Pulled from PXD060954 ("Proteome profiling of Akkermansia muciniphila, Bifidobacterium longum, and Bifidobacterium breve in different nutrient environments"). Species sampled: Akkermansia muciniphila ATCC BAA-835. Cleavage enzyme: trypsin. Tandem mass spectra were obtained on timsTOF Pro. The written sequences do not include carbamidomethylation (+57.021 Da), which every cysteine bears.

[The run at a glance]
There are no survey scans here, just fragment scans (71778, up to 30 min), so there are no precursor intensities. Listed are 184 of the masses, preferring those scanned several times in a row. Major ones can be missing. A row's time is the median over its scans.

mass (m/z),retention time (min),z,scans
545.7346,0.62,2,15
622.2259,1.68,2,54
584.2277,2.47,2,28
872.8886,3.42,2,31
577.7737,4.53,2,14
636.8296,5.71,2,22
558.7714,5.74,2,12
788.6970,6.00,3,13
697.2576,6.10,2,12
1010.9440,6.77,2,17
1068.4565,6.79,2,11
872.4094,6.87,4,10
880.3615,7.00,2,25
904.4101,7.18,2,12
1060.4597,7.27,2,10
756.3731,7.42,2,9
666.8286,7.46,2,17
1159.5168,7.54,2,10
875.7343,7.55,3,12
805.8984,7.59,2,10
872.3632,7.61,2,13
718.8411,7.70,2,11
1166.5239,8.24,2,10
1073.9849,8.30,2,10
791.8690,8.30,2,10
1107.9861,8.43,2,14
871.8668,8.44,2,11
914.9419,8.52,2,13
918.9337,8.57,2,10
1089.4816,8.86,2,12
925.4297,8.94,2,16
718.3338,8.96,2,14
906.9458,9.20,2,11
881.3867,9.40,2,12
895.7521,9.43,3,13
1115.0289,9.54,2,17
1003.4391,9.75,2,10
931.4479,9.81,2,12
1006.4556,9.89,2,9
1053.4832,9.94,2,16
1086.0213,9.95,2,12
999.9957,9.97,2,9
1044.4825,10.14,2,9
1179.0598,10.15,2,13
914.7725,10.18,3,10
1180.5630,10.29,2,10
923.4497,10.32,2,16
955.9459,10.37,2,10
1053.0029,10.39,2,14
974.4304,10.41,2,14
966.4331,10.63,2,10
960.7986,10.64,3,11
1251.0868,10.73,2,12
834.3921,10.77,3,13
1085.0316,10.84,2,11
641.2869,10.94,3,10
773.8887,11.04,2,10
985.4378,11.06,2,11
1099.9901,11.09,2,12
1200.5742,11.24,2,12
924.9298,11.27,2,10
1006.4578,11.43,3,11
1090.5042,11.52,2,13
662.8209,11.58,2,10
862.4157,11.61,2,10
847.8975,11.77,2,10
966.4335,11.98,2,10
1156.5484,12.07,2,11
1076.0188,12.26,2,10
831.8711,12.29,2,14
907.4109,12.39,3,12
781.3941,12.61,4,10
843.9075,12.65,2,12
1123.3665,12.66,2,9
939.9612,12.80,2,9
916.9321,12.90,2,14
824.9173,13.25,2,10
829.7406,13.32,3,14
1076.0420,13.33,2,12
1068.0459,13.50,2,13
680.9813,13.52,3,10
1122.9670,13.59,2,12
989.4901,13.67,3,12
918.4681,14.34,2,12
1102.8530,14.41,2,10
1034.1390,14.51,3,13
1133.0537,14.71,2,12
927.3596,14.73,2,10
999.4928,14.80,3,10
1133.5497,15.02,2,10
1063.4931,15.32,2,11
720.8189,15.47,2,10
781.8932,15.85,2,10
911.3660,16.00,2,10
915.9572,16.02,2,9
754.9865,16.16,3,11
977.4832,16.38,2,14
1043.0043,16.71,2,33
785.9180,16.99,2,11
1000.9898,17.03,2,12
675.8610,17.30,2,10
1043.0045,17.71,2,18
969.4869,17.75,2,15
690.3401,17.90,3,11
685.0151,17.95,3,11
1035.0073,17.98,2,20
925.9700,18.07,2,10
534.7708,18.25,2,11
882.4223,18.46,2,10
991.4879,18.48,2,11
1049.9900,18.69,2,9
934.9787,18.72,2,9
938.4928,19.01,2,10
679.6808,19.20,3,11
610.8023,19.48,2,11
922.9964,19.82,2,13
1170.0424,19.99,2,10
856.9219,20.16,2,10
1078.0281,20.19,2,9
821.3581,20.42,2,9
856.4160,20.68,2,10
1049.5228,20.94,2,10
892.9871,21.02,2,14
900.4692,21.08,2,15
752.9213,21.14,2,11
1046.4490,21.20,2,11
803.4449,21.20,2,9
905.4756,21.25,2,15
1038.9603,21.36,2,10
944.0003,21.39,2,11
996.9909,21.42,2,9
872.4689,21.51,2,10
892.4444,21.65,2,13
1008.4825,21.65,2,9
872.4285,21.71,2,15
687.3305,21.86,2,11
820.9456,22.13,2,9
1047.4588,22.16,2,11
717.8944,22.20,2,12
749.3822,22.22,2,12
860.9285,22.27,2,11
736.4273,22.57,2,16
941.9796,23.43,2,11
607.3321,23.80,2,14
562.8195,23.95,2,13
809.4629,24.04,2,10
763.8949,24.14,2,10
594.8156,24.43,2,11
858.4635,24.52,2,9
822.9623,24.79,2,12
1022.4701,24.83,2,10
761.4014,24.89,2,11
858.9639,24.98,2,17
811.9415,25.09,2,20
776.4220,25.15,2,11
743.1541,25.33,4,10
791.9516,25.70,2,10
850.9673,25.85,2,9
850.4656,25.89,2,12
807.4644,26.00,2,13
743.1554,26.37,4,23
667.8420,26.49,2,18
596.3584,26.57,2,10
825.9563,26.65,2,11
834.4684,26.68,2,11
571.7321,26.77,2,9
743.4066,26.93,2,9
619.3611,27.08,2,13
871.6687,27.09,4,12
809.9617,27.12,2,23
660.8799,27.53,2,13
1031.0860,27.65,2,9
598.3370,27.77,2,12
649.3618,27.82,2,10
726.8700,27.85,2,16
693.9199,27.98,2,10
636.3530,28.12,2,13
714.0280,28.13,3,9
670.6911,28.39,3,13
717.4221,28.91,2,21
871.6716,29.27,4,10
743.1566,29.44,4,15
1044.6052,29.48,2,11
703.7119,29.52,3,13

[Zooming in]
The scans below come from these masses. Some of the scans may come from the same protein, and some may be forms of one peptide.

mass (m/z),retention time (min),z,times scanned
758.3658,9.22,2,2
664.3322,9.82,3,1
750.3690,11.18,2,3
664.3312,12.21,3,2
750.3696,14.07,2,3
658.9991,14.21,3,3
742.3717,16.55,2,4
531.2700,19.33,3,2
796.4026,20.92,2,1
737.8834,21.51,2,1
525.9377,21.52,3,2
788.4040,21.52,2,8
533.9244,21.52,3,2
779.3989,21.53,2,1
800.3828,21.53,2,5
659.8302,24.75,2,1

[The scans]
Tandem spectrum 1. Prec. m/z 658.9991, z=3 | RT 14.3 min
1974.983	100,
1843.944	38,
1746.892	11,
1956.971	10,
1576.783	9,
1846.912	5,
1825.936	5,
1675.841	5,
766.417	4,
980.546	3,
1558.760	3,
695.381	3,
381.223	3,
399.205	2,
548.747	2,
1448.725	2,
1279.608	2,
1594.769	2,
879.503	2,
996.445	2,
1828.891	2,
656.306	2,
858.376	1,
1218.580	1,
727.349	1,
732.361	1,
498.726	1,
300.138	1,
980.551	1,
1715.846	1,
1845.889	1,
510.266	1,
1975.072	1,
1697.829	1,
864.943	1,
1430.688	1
Peptide: MPAVQEMAHTLAGKEPHK, confident
Peak labels: 381.22 = y3+ | 510.27 = y4+ | 695.38 = y6+ | 766.42 = y7+ | 879.50 = y8+ | 980.55 = y9+ | 1448.73 = y13+ | 1576.78 = y14+ | 1675.84 = y15+ | 1746.89 = y16+ | 1843.94 = y17+ | 300.14 = b3+ | 399.21 = b4+ | 656.31 = b6+ | 858.38 = b8+ | 548.75 = b10++ | 1594.77 = b15+ | 1828.89 = b17+ | 864.94 = y16-H2O++ | 1825.94 = y17-H2O+ | 1974.98 = p+

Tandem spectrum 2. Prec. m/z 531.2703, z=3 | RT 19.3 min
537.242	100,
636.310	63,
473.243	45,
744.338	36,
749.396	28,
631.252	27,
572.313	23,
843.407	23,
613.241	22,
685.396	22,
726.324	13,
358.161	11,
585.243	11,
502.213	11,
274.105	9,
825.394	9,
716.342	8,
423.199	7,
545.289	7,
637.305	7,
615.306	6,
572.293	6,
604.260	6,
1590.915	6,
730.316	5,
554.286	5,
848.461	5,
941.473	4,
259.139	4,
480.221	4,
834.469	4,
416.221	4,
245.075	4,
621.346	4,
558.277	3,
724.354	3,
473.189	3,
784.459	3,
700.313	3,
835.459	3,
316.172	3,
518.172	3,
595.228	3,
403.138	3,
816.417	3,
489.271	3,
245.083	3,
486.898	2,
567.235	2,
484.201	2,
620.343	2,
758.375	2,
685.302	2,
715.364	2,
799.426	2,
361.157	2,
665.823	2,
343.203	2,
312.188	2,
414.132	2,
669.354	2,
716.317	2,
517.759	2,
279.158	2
Peptide: TGDIDELVLVGGM[Oxidation]TR, confident
Peak labels: 423.20 = y3+ | 480.22 = y4+ | 537.24 = y5+ | 636.31 = y6+ | 749.40 = y7+ | 848.46 = y8+ | 274.11 = b3+ | 502.21 = b5+ | 631.25 = b6+ | 744.34 = b7+ | 843.41 = b8+ | 259.14 = y2-NH3+ | 473.24 = y5-CH4SO+ | 572.31 = y6-CH4SO+ | 685.40 = y7-CH4SO+ | 784.46 = y8-CH4SO+ | 416.22 = y8-NH3++ | 484.20 = b5-H2O+ | 613.24 = b6-H2O+ | 726.32 = b7-H2O+ | 825.39 = b8-H2O+ | 716.34 = a7+ | 245.08 = internal DE | 358.16 = internal IDE | 473.19 = internal DIDE

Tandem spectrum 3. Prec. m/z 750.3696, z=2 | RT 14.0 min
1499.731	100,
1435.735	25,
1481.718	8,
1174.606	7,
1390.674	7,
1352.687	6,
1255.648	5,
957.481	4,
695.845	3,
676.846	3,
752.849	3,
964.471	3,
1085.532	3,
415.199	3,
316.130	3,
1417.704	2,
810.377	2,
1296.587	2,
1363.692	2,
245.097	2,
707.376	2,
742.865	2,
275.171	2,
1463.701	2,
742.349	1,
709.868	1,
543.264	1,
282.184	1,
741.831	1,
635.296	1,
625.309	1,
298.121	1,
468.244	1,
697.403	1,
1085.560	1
Peptide: M[Oxidation]PAVQEMAHTLAGK, confident
Peak labels: 275.17 = y3+ | 697.40 = y7+ | 957.48 = y9+ | 1085.53 = y10+ | 1255.65 = y12+ | 1352.69 = y13+ | 676.85 = y13++ | 245.10 = b2+ | 316.13 = b3+ | 415.20 = b4+ | 543.26 = b5+ | 1296.59 = b12+ | 298.12 = b3-H2O+ | 810.38 = b8-CH4SO+ | 1499.73 = p+

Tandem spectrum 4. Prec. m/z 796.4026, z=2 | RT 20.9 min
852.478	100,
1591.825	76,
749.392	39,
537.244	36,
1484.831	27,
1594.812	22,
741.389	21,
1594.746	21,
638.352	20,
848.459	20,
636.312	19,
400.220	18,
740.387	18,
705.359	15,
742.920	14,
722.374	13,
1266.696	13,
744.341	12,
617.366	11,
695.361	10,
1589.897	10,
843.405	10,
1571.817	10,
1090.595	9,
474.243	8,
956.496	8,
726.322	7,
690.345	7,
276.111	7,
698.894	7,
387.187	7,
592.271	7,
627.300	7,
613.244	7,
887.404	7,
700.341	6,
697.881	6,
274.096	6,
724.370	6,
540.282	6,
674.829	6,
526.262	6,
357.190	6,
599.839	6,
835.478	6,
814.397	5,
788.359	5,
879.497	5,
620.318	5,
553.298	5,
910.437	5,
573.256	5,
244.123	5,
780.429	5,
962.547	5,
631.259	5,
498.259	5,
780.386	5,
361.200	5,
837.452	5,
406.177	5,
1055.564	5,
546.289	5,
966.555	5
The same neutral mass as scan 2, in a different charge state, but 2 min later. Recurring here: that scan's b6+, b7+, b8+, y5+, y6+, y7+ and y8+.
Peptide: TGDIDELVLVGGM[Oxidation]TR, confident
Peak labels: 537.24 = y5+ | 636.31 = y6+ | 749.39 = y7+ | 848.46 = y8+ | 1090.60 = y10+ | 387.19 = b4+ | 631.26 = b6+ | 744.34 = b7+ | 843.41 = b8+ | 956.50 = b9+ | 1055.56 = b10+ | 406.18 = y3-NH3+ | 613.24 = b6-H2O+ | 726.32 = b7-H2O+

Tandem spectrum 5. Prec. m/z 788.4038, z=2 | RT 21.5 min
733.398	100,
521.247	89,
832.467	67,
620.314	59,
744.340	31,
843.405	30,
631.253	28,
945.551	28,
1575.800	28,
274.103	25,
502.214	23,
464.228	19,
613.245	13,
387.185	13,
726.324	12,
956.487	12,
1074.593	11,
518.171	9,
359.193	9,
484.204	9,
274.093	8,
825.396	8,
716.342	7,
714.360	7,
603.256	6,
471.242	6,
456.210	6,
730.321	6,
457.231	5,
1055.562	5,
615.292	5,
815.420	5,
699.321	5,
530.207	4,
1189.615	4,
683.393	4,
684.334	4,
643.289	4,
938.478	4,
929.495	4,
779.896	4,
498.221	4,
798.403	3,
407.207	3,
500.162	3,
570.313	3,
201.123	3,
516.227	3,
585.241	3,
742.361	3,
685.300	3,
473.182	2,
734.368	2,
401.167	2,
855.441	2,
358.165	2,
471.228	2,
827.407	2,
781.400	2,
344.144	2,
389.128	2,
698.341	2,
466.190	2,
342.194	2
Against scan 2, the neutral mass is about 16.00 Da lighter. Shared peaks include that scan's b3+, b5+, b6+, b7+ and b8+. Moved by the same mass: that scan's y3+ to 407.21, y4+ to 464.23, y5+ to 521.25, y6+ to 620.31, y7+ to 733.40.
Peptide: TGDIDELVLVGGMTR, confident
Peak labels: 407.21 = y3+ | 464.23 = y4+ | 521.25 = y5+ | 620.31 = y6+ | 733.40 = y7+ | 832.47 = y8+ | 945.55 = y9+ | 1074.59 = y10+ | 1189.62 = y11+ | 274.10 = b3+ | 387.19 = b4+ | 502.21 = b5+ | 631.25 = b6+ | 744.34 = b7+ | 843.41 = b8+ | 956.49 = b9+ | 1055.56 = b10+ | 484.20 = b5-H2O+ | 613.25 = b6-H2O+ | 726.32 = b7-H2O+ | 825.40 = b8-H2O+ | 938.48 = b9-H2O+ | 359.19 = a4+ | 603.26 = a6+ | 716.34 = a7+ | 779.90 = p-NH3++ | 1575.80 = p+ | 344.14 = internal DID | 401.17 = internal GDID | 457.23 = internal DELV | 471.24 = internal IDEL | 473.18 = internal DIDE

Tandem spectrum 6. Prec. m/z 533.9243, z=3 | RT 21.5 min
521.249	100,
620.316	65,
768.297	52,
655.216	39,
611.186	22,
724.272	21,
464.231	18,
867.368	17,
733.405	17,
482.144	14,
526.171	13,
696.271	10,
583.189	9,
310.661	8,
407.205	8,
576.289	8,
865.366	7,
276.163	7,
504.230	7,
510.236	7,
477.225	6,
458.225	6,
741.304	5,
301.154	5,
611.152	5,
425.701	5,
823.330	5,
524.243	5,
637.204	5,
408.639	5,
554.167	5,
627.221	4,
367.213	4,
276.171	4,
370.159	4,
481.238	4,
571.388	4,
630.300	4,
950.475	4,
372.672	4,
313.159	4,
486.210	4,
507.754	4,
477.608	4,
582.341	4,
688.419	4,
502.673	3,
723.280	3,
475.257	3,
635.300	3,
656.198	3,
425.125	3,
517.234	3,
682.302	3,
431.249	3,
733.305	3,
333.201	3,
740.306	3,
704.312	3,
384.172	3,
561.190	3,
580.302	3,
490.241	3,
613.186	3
Compared with scan 5, the neutral mass is about 23.96 Da heavier. Recurring here: scan 5's y3+, y4+, y5+, y6+ and y7+. Shifted by that mass: that scan's b5+ to 526.17, b6+ to 655.22, b7+ to 768.30, b8+ to 867.37.
Peptide: TGDIDELVLVGGMTR and an aluminium ion in place of three protons (+23.958 Da), position not fixed by the fragments, probable
Peak labels: 276.16 = y2+ | 407.21 = y3+ | 464.23 = y4+ | 521.25 = y5+ | 620.32 = y6+ | 310.66 = y6++ | 733.41 = y7+ | 481.24 = y13+++ | 526.17 = b5+ | 655.22 = b6+ | 768.30 = b7+ | 867.37 = b8+ | 504.23 = y5-NH3+ | 637.20 = b6-H2O+ | 627.22 = a6+ | 740.31 = a7+ | 425.13 = internal GD[Cation:Al]ID

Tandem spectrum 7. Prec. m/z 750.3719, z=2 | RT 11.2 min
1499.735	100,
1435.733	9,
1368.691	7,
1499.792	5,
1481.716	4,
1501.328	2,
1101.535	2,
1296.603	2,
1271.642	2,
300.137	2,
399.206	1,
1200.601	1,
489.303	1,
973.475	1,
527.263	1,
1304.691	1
Against scan 1, the neutral mass is about 475.25 Da lighter. Recurring here: scan 1's b3+ and b4+. Moved by the same mass: scan 1's y13+ to 973.48 (y9+ here), y14+ to 1101.54 (y10+ here), y15+ to 1200.60 (y11+ here), y16+ to 1271.64 (y12+ here), y17+ to 1368.69 (y13+ here).
Peptide: MPAVQEM[Oxidation]AHTLAGK, probable
Peak labels: 489.30 = y5+ | 973.48 = y9+ | 1101.54 = y10+ | 1200.60 = y11+ | 1271.64 = y12+ | 1368.69 = y13+ | 300.14 = b3+ | 399.21 = b4+ | 527.26 = b5+ | 1296.60 = b12+ | 1304.69 = y13-CH4SO+ | 1499.74 = p+

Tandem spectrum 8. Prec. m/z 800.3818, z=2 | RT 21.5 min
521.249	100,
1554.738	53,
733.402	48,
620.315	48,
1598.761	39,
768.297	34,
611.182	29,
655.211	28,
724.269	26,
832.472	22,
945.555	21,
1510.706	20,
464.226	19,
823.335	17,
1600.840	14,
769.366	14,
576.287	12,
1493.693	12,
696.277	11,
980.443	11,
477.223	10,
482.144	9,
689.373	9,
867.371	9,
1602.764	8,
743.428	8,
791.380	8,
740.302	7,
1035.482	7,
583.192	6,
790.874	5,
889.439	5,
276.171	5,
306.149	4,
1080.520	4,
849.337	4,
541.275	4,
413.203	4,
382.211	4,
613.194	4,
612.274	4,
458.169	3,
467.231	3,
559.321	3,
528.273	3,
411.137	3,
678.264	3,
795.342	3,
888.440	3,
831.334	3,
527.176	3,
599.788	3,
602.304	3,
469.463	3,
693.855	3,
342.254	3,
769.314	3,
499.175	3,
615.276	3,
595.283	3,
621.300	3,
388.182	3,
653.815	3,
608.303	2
The same neutral mass as scan 6, in a different charge state and at about the same time. The peaks in common include scan 6's b6+, b7+, b8+, y2+, y4+, y5+, y6+ and y7+.
Peptide: TGDIDELVLVGGMTR with an aluminium ion in place of three protons (+23.958 Da); the site is not settled, probable
Peak labels: 276.17 = y2+ | 464.23 = y4+ | 521.25 = y5+ | 620.32 = y6+ | 733.40 = y7+ | 832.47 = y8+ | 945.56 = y9+ | 411.14 = b4+ | 655.21 = b6+ | 768.30 = b7+ | 867.37 = b8+ | 980.44 = b9+ | 602.30 = y6-H2O+ | 740.30 = a7+ | 791.38 = p-H2O++

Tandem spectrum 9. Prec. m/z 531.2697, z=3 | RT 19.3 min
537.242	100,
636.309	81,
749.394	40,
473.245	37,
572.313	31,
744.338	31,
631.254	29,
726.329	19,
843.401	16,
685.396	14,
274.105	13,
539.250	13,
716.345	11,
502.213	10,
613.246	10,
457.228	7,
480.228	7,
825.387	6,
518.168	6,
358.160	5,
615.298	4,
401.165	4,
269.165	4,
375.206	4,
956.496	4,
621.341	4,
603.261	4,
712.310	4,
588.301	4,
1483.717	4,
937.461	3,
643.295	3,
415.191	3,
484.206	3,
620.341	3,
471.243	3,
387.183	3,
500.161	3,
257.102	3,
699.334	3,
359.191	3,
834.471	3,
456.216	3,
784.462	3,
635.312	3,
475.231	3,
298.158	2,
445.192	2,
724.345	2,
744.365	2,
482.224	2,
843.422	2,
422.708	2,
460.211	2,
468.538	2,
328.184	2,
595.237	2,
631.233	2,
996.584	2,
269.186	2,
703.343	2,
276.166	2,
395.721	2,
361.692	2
The same precursor as scan 2 and at about the same time. Shared peaks include scan 2's b5+, b6+, b7+, b8+, y4+, y5+, y6+ and y7+.
Peptide: TGDIDELVLVGGM[Oxidation]TR, confident
Peak labels: 276.17 = y2+ | 480.23 = y4+ | 537.24 = y5+ | 636.31 = y6+ | 749.39 = y7+ | 375.21 = y7++ | 274.11 = b3+ | 387.18 = b4+ | 502.21 = b5+ | 631.25 = b6+ | 744.34 = b7+ | 843.40 = b8+ | 956.50 = b9+ | 473.25 = y5-CH4SO+ | 572.31 = y6-CH4SO+ | 685.40 = y7-CH4SO+ | 784.46 = y8-CH4SO+ | 484.21 = b5-H2O+ | 613.25 = b6-H2O+ | 726.33 = b7-H2O+ | 825.39 = b8-H2O+ | 359.19 = a4+ | 603.26 = a6+ | 716.35 = a7+ | 358.16 = internal IDE | 401.17 = internal GDID | 457.23 = internal DELV | 471.24 = internal IDEL

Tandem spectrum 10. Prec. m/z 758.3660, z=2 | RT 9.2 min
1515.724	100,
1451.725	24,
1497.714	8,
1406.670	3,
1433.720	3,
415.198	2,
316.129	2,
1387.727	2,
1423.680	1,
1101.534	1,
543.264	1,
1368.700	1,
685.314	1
Compared with scan 7, this peptide measures about 15.99 Da heavier. The peaks in common include that scan's y10+ and y13+. Shifted by that mass: that scan's b3+ to 316.13, b4+ to 415.20, b5+ to 543.26.
Peptide: M[Oxidation]PAVQEM[Oxidation]AHTLAGK, probable
Peak labels: 1101.53 = y10+ | 1368.70 = y13+ | 316.13 = b3+ | 415.20 = b4+ | 543.26 = b5+ | 685.31 = b13++ | 1515.72 = p+

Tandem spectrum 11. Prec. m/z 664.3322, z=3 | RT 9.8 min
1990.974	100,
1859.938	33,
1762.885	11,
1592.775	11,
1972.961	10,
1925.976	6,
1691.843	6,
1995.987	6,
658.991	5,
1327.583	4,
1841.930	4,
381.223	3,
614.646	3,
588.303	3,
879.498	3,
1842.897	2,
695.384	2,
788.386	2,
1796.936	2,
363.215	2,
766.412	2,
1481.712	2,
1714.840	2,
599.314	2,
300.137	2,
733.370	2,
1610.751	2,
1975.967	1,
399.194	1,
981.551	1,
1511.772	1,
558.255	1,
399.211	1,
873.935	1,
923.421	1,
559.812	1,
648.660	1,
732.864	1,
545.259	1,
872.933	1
Relative to scan 1, the neutral mass is about 16.00 Da heavier. The peaks in common include scan 1's b3+, b4+, y3+, y6+, y7+ and y8+. Moved by the same mass: that scan's b15+ to 1610.75, y14+ to 1592.78, y15+ to 1691.84, y16+ to 1762.89, y17+ to 1859.94.
Peptide: MPAVQEM[Oxidation]AHTLAGKEPHK, confident
Peak labels: 381.22 = y3+ | 695.38 = y6+ | 766.41 = y7+ | 879.50 = y8+ | 732.86 = y13++ | 1592.78 = y14+ | 1691.84 = y15+ | 1762.89 = y16+ | 588.30 = y16+++ | 1859.94 = y17+ | 300.14 = b3+ | 399.21 = b4+ | 1481.71 = b14+ | 1610.75 = b15+ | 363.22 = y3-H2O+ | 788.39 = y14-NH3++ | 872.93 = y16-H2O++ | 1841.93 = y17-H2O+ | 1842.90 = y17-NH3+ | 1990.97 = p+ | 733.37 = y13++ M+1

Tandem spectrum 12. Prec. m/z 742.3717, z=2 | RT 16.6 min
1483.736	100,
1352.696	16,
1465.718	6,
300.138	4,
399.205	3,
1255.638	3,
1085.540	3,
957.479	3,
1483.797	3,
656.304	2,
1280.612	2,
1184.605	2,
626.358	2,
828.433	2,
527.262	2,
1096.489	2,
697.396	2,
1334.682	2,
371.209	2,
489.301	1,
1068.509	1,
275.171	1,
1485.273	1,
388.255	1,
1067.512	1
Against scan 3, the neutral mass is about 16.00 Da lighter. Recurring here: scan 3's y3+, y7+, y9+, y10+, y12+ and y13+. Shifted by that mass: that scan's b3+ to 300.14, b4+ to 399.21, b5+ to 527.26, b12+ to 1280.61.
Peptide: MPAVQEMAHTLAGK, confident
Peak labels: 275.17 = y3+ | 388.26 = y4+ | 489.30 = y5+ | 626.36 = y6+ | 697.40 = y7+ | 828.43 = y8+ | 957.48 = y9+ | 1085.54 = y10+ | 1184.61 = y11+ | 1255.64 = y12+ | 1352.70 = y13+ | 300.14 = b3+ | 399.21 = b4+ | 527.26 = b5+ | 656.30 = b6+ | 1096.49 = b10+ | 1280.61 = b12+ | 1068.51 = y10-NH3+ | 1334.68 = y13-H2O+ | 371.21 = a4+ | 1483.74 = p+

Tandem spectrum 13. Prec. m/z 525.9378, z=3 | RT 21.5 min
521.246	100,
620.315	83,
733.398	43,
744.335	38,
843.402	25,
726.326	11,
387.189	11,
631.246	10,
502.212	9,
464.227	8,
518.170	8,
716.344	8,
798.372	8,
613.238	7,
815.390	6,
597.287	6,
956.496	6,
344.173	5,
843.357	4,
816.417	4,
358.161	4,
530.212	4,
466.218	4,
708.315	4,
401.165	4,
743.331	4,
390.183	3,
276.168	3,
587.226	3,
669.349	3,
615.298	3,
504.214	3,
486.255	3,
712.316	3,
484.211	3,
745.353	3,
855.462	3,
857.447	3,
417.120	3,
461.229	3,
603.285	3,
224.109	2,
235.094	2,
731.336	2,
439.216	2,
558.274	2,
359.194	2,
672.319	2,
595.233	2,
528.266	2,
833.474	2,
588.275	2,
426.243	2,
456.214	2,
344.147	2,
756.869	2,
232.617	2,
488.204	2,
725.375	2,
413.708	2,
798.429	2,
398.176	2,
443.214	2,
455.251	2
The same neutral mass as scan 5, at another charge and at about the same time. Shared peaks include scan 5's b6+, b7+, b8+, b9+, y4+, y5+, y6+ and y7+.
Peptide: TGDIDELVLVGGMTR, confident
Peak labels: 276.17 = y2+ | 464.23 = y4+ | 232.62 = y4++ | 521.25 = y5+ | 620.32 = y6+ | 733.40 = y7+ | 387.19 = b4+ | 502.21 = b5+ | 631.25 = b6+ | 744.34 = b7+ | 843.40 = b8+ | 956.50 = b9+ | 390.18 = y3-NH3+ | 224.11 = y4-NH3++ | 504.21 = y5-NH3+ | 603.29 = y6-NH3+ | 484.21 = b5-H2O+ | 613.24 = b6-H2O+ | 726.33 = b7-H2O+ | 716.34 = a7+ | 358.16 = internal IDE | 401.17 = internal GDID

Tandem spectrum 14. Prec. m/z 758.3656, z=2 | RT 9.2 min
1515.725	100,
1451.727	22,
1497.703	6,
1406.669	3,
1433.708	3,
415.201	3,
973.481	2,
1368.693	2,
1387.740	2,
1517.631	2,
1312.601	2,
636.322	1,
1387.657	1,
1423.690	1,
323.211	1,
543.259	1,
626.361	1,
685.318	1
The same precursor as scan 10 and at about the same time. Recurring here: scan 10's b4+, b5+, b13++ and y13+.
Peptide: M[Oxidation]PAVQEM[Oxidation]AHTLAGK, probable
Peak labels: 626.36 = y6+ | 973.48 = y9+ | 636.32 = y12++ | 1368.69 = y13+ | 415.20 = b4+ | 543.26 = b5+ | 1312.60 = b12+ | 685.32 = b13++ | 1515.73 = p+

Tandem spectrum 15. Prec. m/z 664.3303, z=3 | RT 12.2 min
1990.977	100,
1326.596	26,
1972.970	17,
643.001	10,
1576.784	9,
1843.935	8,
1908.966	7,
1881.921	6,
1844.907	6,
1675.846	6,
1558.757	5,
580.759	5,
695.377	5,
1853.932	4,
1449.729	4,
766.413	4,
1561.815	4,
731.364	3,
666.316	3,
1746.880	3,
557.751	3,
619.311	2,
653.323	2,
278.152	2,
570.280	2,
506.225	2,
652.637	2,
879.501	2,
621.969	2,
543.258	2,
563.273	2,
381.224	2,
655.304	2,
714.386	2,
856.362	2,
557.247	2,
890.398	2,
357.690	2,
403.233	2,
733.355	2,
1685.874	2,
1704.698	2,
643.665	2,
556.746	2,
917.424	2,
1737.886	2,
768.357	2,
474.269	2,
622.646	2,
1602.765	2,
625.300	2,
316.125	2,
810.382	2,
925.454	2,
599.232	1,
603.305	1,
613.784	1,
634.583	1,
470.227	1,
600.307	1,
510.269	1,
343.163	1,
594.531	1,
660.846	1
The same precursor as scan 11, but 2 min later. A modification may sit on another residue here, which would move the fragments between the two sites. Shared peaks include that scan's y3+, y6+, y7+ and y8+.
Peptide: M[Oxidation]PAVQEMAHTLAGKEPHK, confident
Peak labels: 381.22 = y3+ | 510.27 = y4+ | 695.38 = y6+ | 766.41 = y7+ | 879.50 = y8+ | 1576.78 = y14+ | 1675.85 = y15+ | 1746.88 = y16+ | 1843.94 = y17+ | 543.26 = b5+ | 506.23 = b9++ | 556.75 = b10++ | 1844.91 = b17+ | 1558.76 = y14-H2O+ | 810.38 = b8-CH4SO+ | 856.36 = b8-H2O+ | 643.00 = p-CH4SO+++ | 1990.98 = p+ | 557.25 = b10++ M+1 | 557.75 = b10++ M+2

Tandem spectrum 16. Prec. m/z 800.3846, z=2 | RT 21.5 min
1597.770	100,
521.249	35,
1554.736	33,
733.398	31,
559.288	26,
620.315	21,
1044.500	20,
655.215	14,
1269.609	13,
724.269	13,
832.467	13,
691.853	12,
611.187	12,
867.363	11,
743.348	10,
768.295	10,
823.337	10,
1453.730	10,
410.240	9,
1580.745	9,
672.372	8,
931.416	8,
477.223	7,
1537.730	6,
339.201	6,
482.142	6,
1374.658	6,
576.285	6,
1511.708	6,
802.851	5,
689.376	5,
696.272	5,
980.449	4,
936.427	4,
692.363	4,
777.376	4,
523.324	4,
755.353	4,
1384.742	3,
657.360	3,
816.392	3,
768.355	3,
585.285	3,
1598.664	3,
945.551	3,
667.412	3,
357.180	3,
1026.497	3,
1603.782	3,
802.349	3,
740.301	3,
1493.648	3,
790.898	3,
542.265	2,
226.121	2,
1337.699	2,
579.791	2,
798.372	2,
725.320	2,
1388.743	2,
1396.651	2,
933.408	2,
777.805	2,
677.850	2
Peptide: TGDIDELVLVGGMTR plus an aluminium ion in place of three protons (+23.958 Da), site not determined, possible
Peak labels: 521.25 = y5+ | 620.32 = y6+ | 733.40 = y7+ | 832.47 = y8+ | 945.55 = y9+ | 655.22 = b6+ | 768.30 = b7+ | 867.36 = b8+ | 980.45 = b9+ | 740.30 = a7+

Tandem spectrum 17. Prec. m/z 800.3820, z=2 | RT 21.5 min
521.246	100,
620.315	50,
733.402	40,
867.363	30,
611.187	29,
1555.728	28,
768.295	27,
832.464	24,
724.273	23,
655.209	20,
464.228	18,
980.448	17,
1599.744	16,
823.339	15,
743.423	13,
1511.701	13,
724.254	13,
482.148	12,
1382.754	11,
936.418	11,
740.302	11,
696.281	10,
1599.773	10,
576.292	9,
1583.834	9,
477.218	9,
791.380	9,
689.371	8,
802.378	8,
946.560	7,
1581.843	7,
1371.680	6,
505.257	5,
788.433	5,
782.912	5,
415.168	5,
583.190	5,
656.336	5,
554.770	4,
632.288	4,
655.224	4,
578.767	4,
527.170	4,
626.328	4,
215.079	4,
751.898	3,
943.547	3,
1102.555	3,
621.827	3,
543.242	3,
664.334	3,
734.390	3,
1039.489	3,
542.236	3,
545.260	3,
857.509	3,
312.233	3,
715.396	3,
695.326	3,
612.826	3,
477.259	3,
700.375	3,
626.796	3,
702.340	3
Peptide: TGDIDELVLVGGMTR plus an aluminium ion in place of three protons (+23.958 Da), site not determined, possible
Peak labels: 464.23 = y4+ | 521.25 = y5+ | 620.32 = y6+ | 733.40 = y7+ | 832.46 = y8+ | 655.21 = b6+ | 768.30 = b7+ | 867.36 = b8+ | 980.45 = b9+ | 715.40 = y7-H2O+ | 740.30 = a7+ | 791.38 = p-H2O++ | 1599.74 = p+

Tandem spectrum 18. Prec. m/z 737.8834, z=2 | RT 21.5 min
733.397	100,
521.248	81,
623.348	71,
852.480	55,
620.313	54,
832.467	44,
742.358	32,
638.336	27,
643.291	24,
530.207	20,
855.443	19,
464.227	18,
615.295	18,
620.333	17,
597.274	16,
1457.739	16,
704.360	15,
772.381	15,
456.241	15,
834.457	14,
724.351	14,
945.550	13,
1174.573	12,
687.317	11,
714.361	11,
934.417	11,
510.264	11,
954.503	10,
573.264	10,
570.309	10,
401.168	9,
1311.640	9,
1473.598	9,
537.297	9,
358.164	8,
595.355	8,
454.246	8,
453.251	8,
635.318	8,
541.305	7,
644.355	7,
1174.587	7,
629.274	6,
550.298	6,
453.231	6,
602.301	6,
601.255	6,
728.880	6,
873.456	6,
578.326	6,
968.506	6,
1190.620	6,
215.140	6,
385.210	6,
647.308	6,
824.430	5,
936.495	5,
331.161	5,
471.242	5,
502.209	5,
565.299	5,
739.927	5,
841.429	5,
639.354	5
Compared with scan 13, the neutral mass is about 101.04 Da lighter. Shared peaks include that scan's y4+, y5+, y6+ and y7+. Shifted by that mass: that scan's b5+ to 401.17 (b4+ here), b6+ to 530.21 (b5+ here), b7+ to 643.29 (b6+ here), b8+ to 742.36 (b7+ here), b9+ to 855.44 (b8+ here).
Peptide: GDIDELVLVGGMTR, confident
Peak labels: 464.23 = y4+ | 521.25 = y5+ | 620.31 = y6+ | 733.40 = y7+ | 832.47 = y8+ | 945.55 = y9+ | 401.17 = b4+ | 530.21 = b5+ | 643.29 = b6+ | 742.36 = b7+ | 855.44 = b8+ | 954.50 = b9+ | 602.30 = y6-H2O+ | 724.35 = b7-H2O+ | 936.50 = b9-H2O+ | 502.21 = a5+ | 615.30 = a6+ | 714.36 = a7+ | 728.88 = p-H2O++ | 471.24 = internal IDEL

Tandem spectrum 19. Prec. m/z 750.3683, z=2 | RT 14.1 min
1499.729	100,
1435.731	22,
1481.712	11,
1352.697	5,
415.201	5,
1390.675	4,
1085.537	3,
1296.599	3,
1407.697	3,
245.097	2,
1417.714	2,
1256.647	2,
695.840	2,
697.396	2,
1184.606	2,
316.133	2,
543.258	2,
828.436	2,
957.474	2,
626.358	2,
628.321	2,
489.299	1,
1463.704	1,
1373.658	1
Same precursor as scan 3 and at about the same time. Recurring here: that scan's b3+, b4+, b5+, b12+, y7+, y9+, y10+ and y13+.
Peptide: M[Oxidation]PAVQEMAHTLAGK, confident
Peak labels: 489.30 = y5+ | 626.36 = y6+ | 697.40 = y7+ | 828.44 = y8+ | 957.47 = y9+ | 1085.54 = y10+ | 1184.61 = y11+ | 628.32 = y12++ | 1352.70 = y13+ | 245.10 = b2+ | 316.13 = b3+ | 415.20 = b4+ | 543.26 = b5+ | 1296.60 = b12+ | 1499.73 = p+

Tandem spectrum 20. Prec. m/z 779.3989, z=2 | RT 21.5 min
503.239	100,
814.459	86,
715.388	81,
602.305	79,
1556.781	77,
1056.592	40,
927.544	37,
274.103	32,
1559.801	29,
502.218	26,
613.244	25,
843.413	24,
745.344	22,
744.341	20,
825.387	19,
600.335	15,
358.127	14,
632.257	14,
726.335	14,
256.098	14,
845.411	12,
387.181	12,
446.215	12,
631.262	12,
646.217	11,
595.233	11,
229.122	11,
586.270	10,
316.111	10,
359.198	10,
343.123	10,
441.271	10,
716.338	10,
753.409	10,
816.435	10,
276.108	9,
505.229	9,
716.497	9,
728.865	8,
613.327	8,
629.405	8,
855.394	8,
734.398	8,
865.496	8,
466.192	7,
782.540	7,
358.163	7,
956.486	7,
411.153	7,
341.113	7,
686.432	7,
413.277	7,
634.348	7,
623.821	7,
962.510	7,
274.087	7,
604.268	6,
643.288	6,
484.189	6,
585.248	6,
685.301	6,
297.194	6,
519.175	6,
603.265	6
Compared with scan 13, this peptide measures about 18.01 Da lighter. Shared peaks include that scan's b4+, b5+, b7+, b8+ and b9+. Shifted by that mass: scan 13's y4+ to 446.22, y5+ to 503.24, y6+ to 602.31, y7+ to 715.39.
Peptide: TGDIDELVLVGGMT[Dehydrated]R, probable
Peak labels: 446.22 = y4+ | 503.24 = y5+ | 602.31 = y6+ | 715.39 = y7+ | 814.46 = y8+ | 927.54 = y9+ | 1056.59 = y10+ | 728.87 = y14++ | 274.10 = b3+ | 387.18 = b4+ | 502.22 = b5+ | 631.26 = b6+ | 744.34 = b7+ | 843.41 = b8+ | 956.49 = b9+ | 634.35 = y12-NH3++ | 613.24 = b6-H2O+ | 726.34 = b7-H2O+ | 825.39 = b8-H2O+ | 603.27 = a6+ | 358.16 = internal IDE

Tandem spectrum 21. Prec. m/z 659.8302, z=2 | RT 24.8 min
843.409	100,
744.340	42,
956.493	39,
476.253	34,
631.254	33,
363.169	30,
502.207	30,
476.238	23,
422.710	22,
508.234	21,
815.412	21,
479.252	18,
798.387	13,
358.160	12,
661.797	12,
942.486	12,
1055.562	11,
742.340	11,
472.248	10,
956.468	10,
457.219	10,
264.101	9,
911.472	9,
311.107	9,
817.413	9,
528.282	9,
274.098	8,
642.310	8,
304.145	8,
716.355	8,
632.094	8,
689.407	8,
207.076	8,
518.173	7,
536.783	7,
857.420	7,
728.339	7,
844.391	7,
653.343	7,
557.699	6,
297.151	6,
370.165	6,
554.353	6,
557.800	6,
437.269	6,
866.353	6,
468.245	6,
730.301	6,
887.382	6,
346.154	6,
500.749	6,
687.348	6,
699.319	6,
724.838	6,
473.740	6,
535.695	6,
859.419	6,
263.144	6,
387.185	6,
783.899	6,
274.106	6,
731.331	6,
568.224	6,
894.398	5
Against scan 13, this peptide measures about 257.15 Da lighter. Shared peaks include that scan's b4+, b5+, b6+, b7+, b8+ and b9+. Shifted by that mass: that scan's y4+ to 207.08 (y2+ here), y5+ to 264.10 (y3+ here), y6+ to 363.17 (y4+ here), y7+ to 476.25 (y5+ here).
Peptide: TGDIDELVLVGGM, confident
Peak labels: 207.08 = y2+ | 264.10 = y3+ | 363.17 = y4+ | 476.25 = y5+ | 274.11 = b3+ | 387.19 = b4+ | 502.21 = b5+ | 631.25 = b6+ | 744.34 = b7+ | 843.41 = b8+ | 956.49 = b9+ | 1055.56 = b10+ | 815.41 = a8+ | 358.16 = internal IDE

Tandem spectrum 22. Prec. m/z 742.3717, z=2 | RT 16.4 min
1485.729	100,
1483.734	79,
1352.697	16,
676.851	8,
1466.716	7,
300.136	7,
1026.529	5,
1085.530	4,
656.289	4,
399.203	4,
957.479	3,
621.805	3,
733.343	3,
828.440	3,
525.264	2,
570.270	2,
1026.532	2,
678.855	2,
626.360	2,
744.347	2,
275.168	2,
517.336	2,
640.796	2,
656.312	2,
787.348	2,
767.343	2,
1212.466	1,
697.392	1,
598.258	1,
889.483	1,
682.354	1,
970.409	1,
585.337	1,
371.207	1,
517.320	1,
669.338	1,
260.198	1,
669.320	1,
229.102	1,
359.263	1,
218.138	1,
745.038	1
The same precursor as scan 12 and at about the same time. Shared peaks include that scan's b6+, y3+, y6+, y7+, y8+, y9+, y10+ and y13+.
Peptide: MPAVQEMAHTLAGK, confident
Peak labels: 275.17 = y3+ | 626.36 = y6+ | 697.39 = y7+ | 828.44 = y8+ | 957.48 = y9+ | 1085.53 = y10+ | 1352.70 = y13+ | 676.85 = y13++ | 229.10 = b2+ | 300.14 = b3+ | 399.20 = b4+ | 656.31 = b6+ | 787.35 = b7+ | 669.32 = b13++ | 371.21 = a4+ | 1483.73 = p+

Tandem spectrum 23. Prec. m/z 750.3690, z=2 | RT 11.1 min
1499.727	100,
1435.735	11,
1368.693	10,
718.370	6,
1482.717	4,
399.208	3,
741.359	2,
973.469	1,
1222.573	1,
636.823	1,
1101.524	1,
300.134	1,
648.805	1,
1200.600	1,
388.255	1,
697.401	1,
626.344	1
Same precursor as scan 7 and at about the same time. Recurring here: that scan's b3+, b4+, y9+, y10+, y11+ and y13+.
Peptide: MPAVQEM[Oxidation]AHTLAGK, confident
Peak labels: 388.26 = y4+ | 697.40 = y7+ | 973.47 = y9+ | 1101.52 = y10+ | 1200.60 = y11+ | 1368.69 = y13+ | 300.13 = b3+ | 399.21 = b4+ | 648.81 = b12++ | 718.37 = p-CH4SO++ | 741.36 = p-H2O++ | 1499.73 = p+

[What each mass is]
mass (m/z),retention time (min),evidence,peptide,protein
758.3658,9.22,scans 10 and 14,M[Oxidation]PAVQEM[Oxidation]AHTLAGK,dnaK
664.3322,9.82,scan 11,MPAVQEM[Oxidation]AHTLAGKEPHK,dnaK
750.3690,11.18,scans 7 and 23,MPAVQEM[Oxidation]AHTLAGK,dnaK
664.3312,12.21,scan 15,M[Oxidation]PAVQEMAHTLAGKEPHK,dnaK
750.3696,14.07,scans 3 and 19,M[Oxidation]PAVQEMAHTLAGK,dnaK
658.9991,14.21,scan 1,MPAVQEMAHTLAGKEPHK,dnaK
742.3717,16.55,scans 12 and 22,MPAVQEMAHTLAGK,dnaK
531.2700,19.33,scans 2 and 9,TGDIDELVLVGGM[Oxidation]TR,dnaK
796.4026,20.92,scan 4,TGDIDELVLVGGM[Oxidation]TR,dnaK
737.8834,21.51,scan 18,GDIDELVLVGGMTR,dnaK
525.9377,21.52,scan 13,TGDIDELVLVGGMTR,dnaK
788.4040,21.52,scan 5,TGDIDELVLVGGMTR,dnaK
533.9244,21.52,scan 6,TGDIDELVLVGGMTR with an aluminium ion in place of three protons (+23.958 Da); the site is not settled,dnaK
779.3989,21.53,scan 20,TGDIDELVLVGGMT[Dehydrated]R,dnaK
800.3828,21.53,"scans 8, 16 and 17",TGDIDELVLVGGMTR with an aluminium ion in place of three protons (+23.958 Da) (unlocalised),dnaK
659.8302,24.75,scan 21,TGDIDELVLVGGM,dnaK

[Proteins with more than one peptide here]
- Scans 1, 2, 3, 4, 5, 6, 7, 8, 9, 10, 11, 12, 13, 14, 15, 18, 19, 20, 21, 22 and 23: 5 peptides of Chaperone protein DnaK (dnaK, B2UKV6). These scans cover residues 328-360 of its 642 residues. Scans 16 and 17 may belong here too.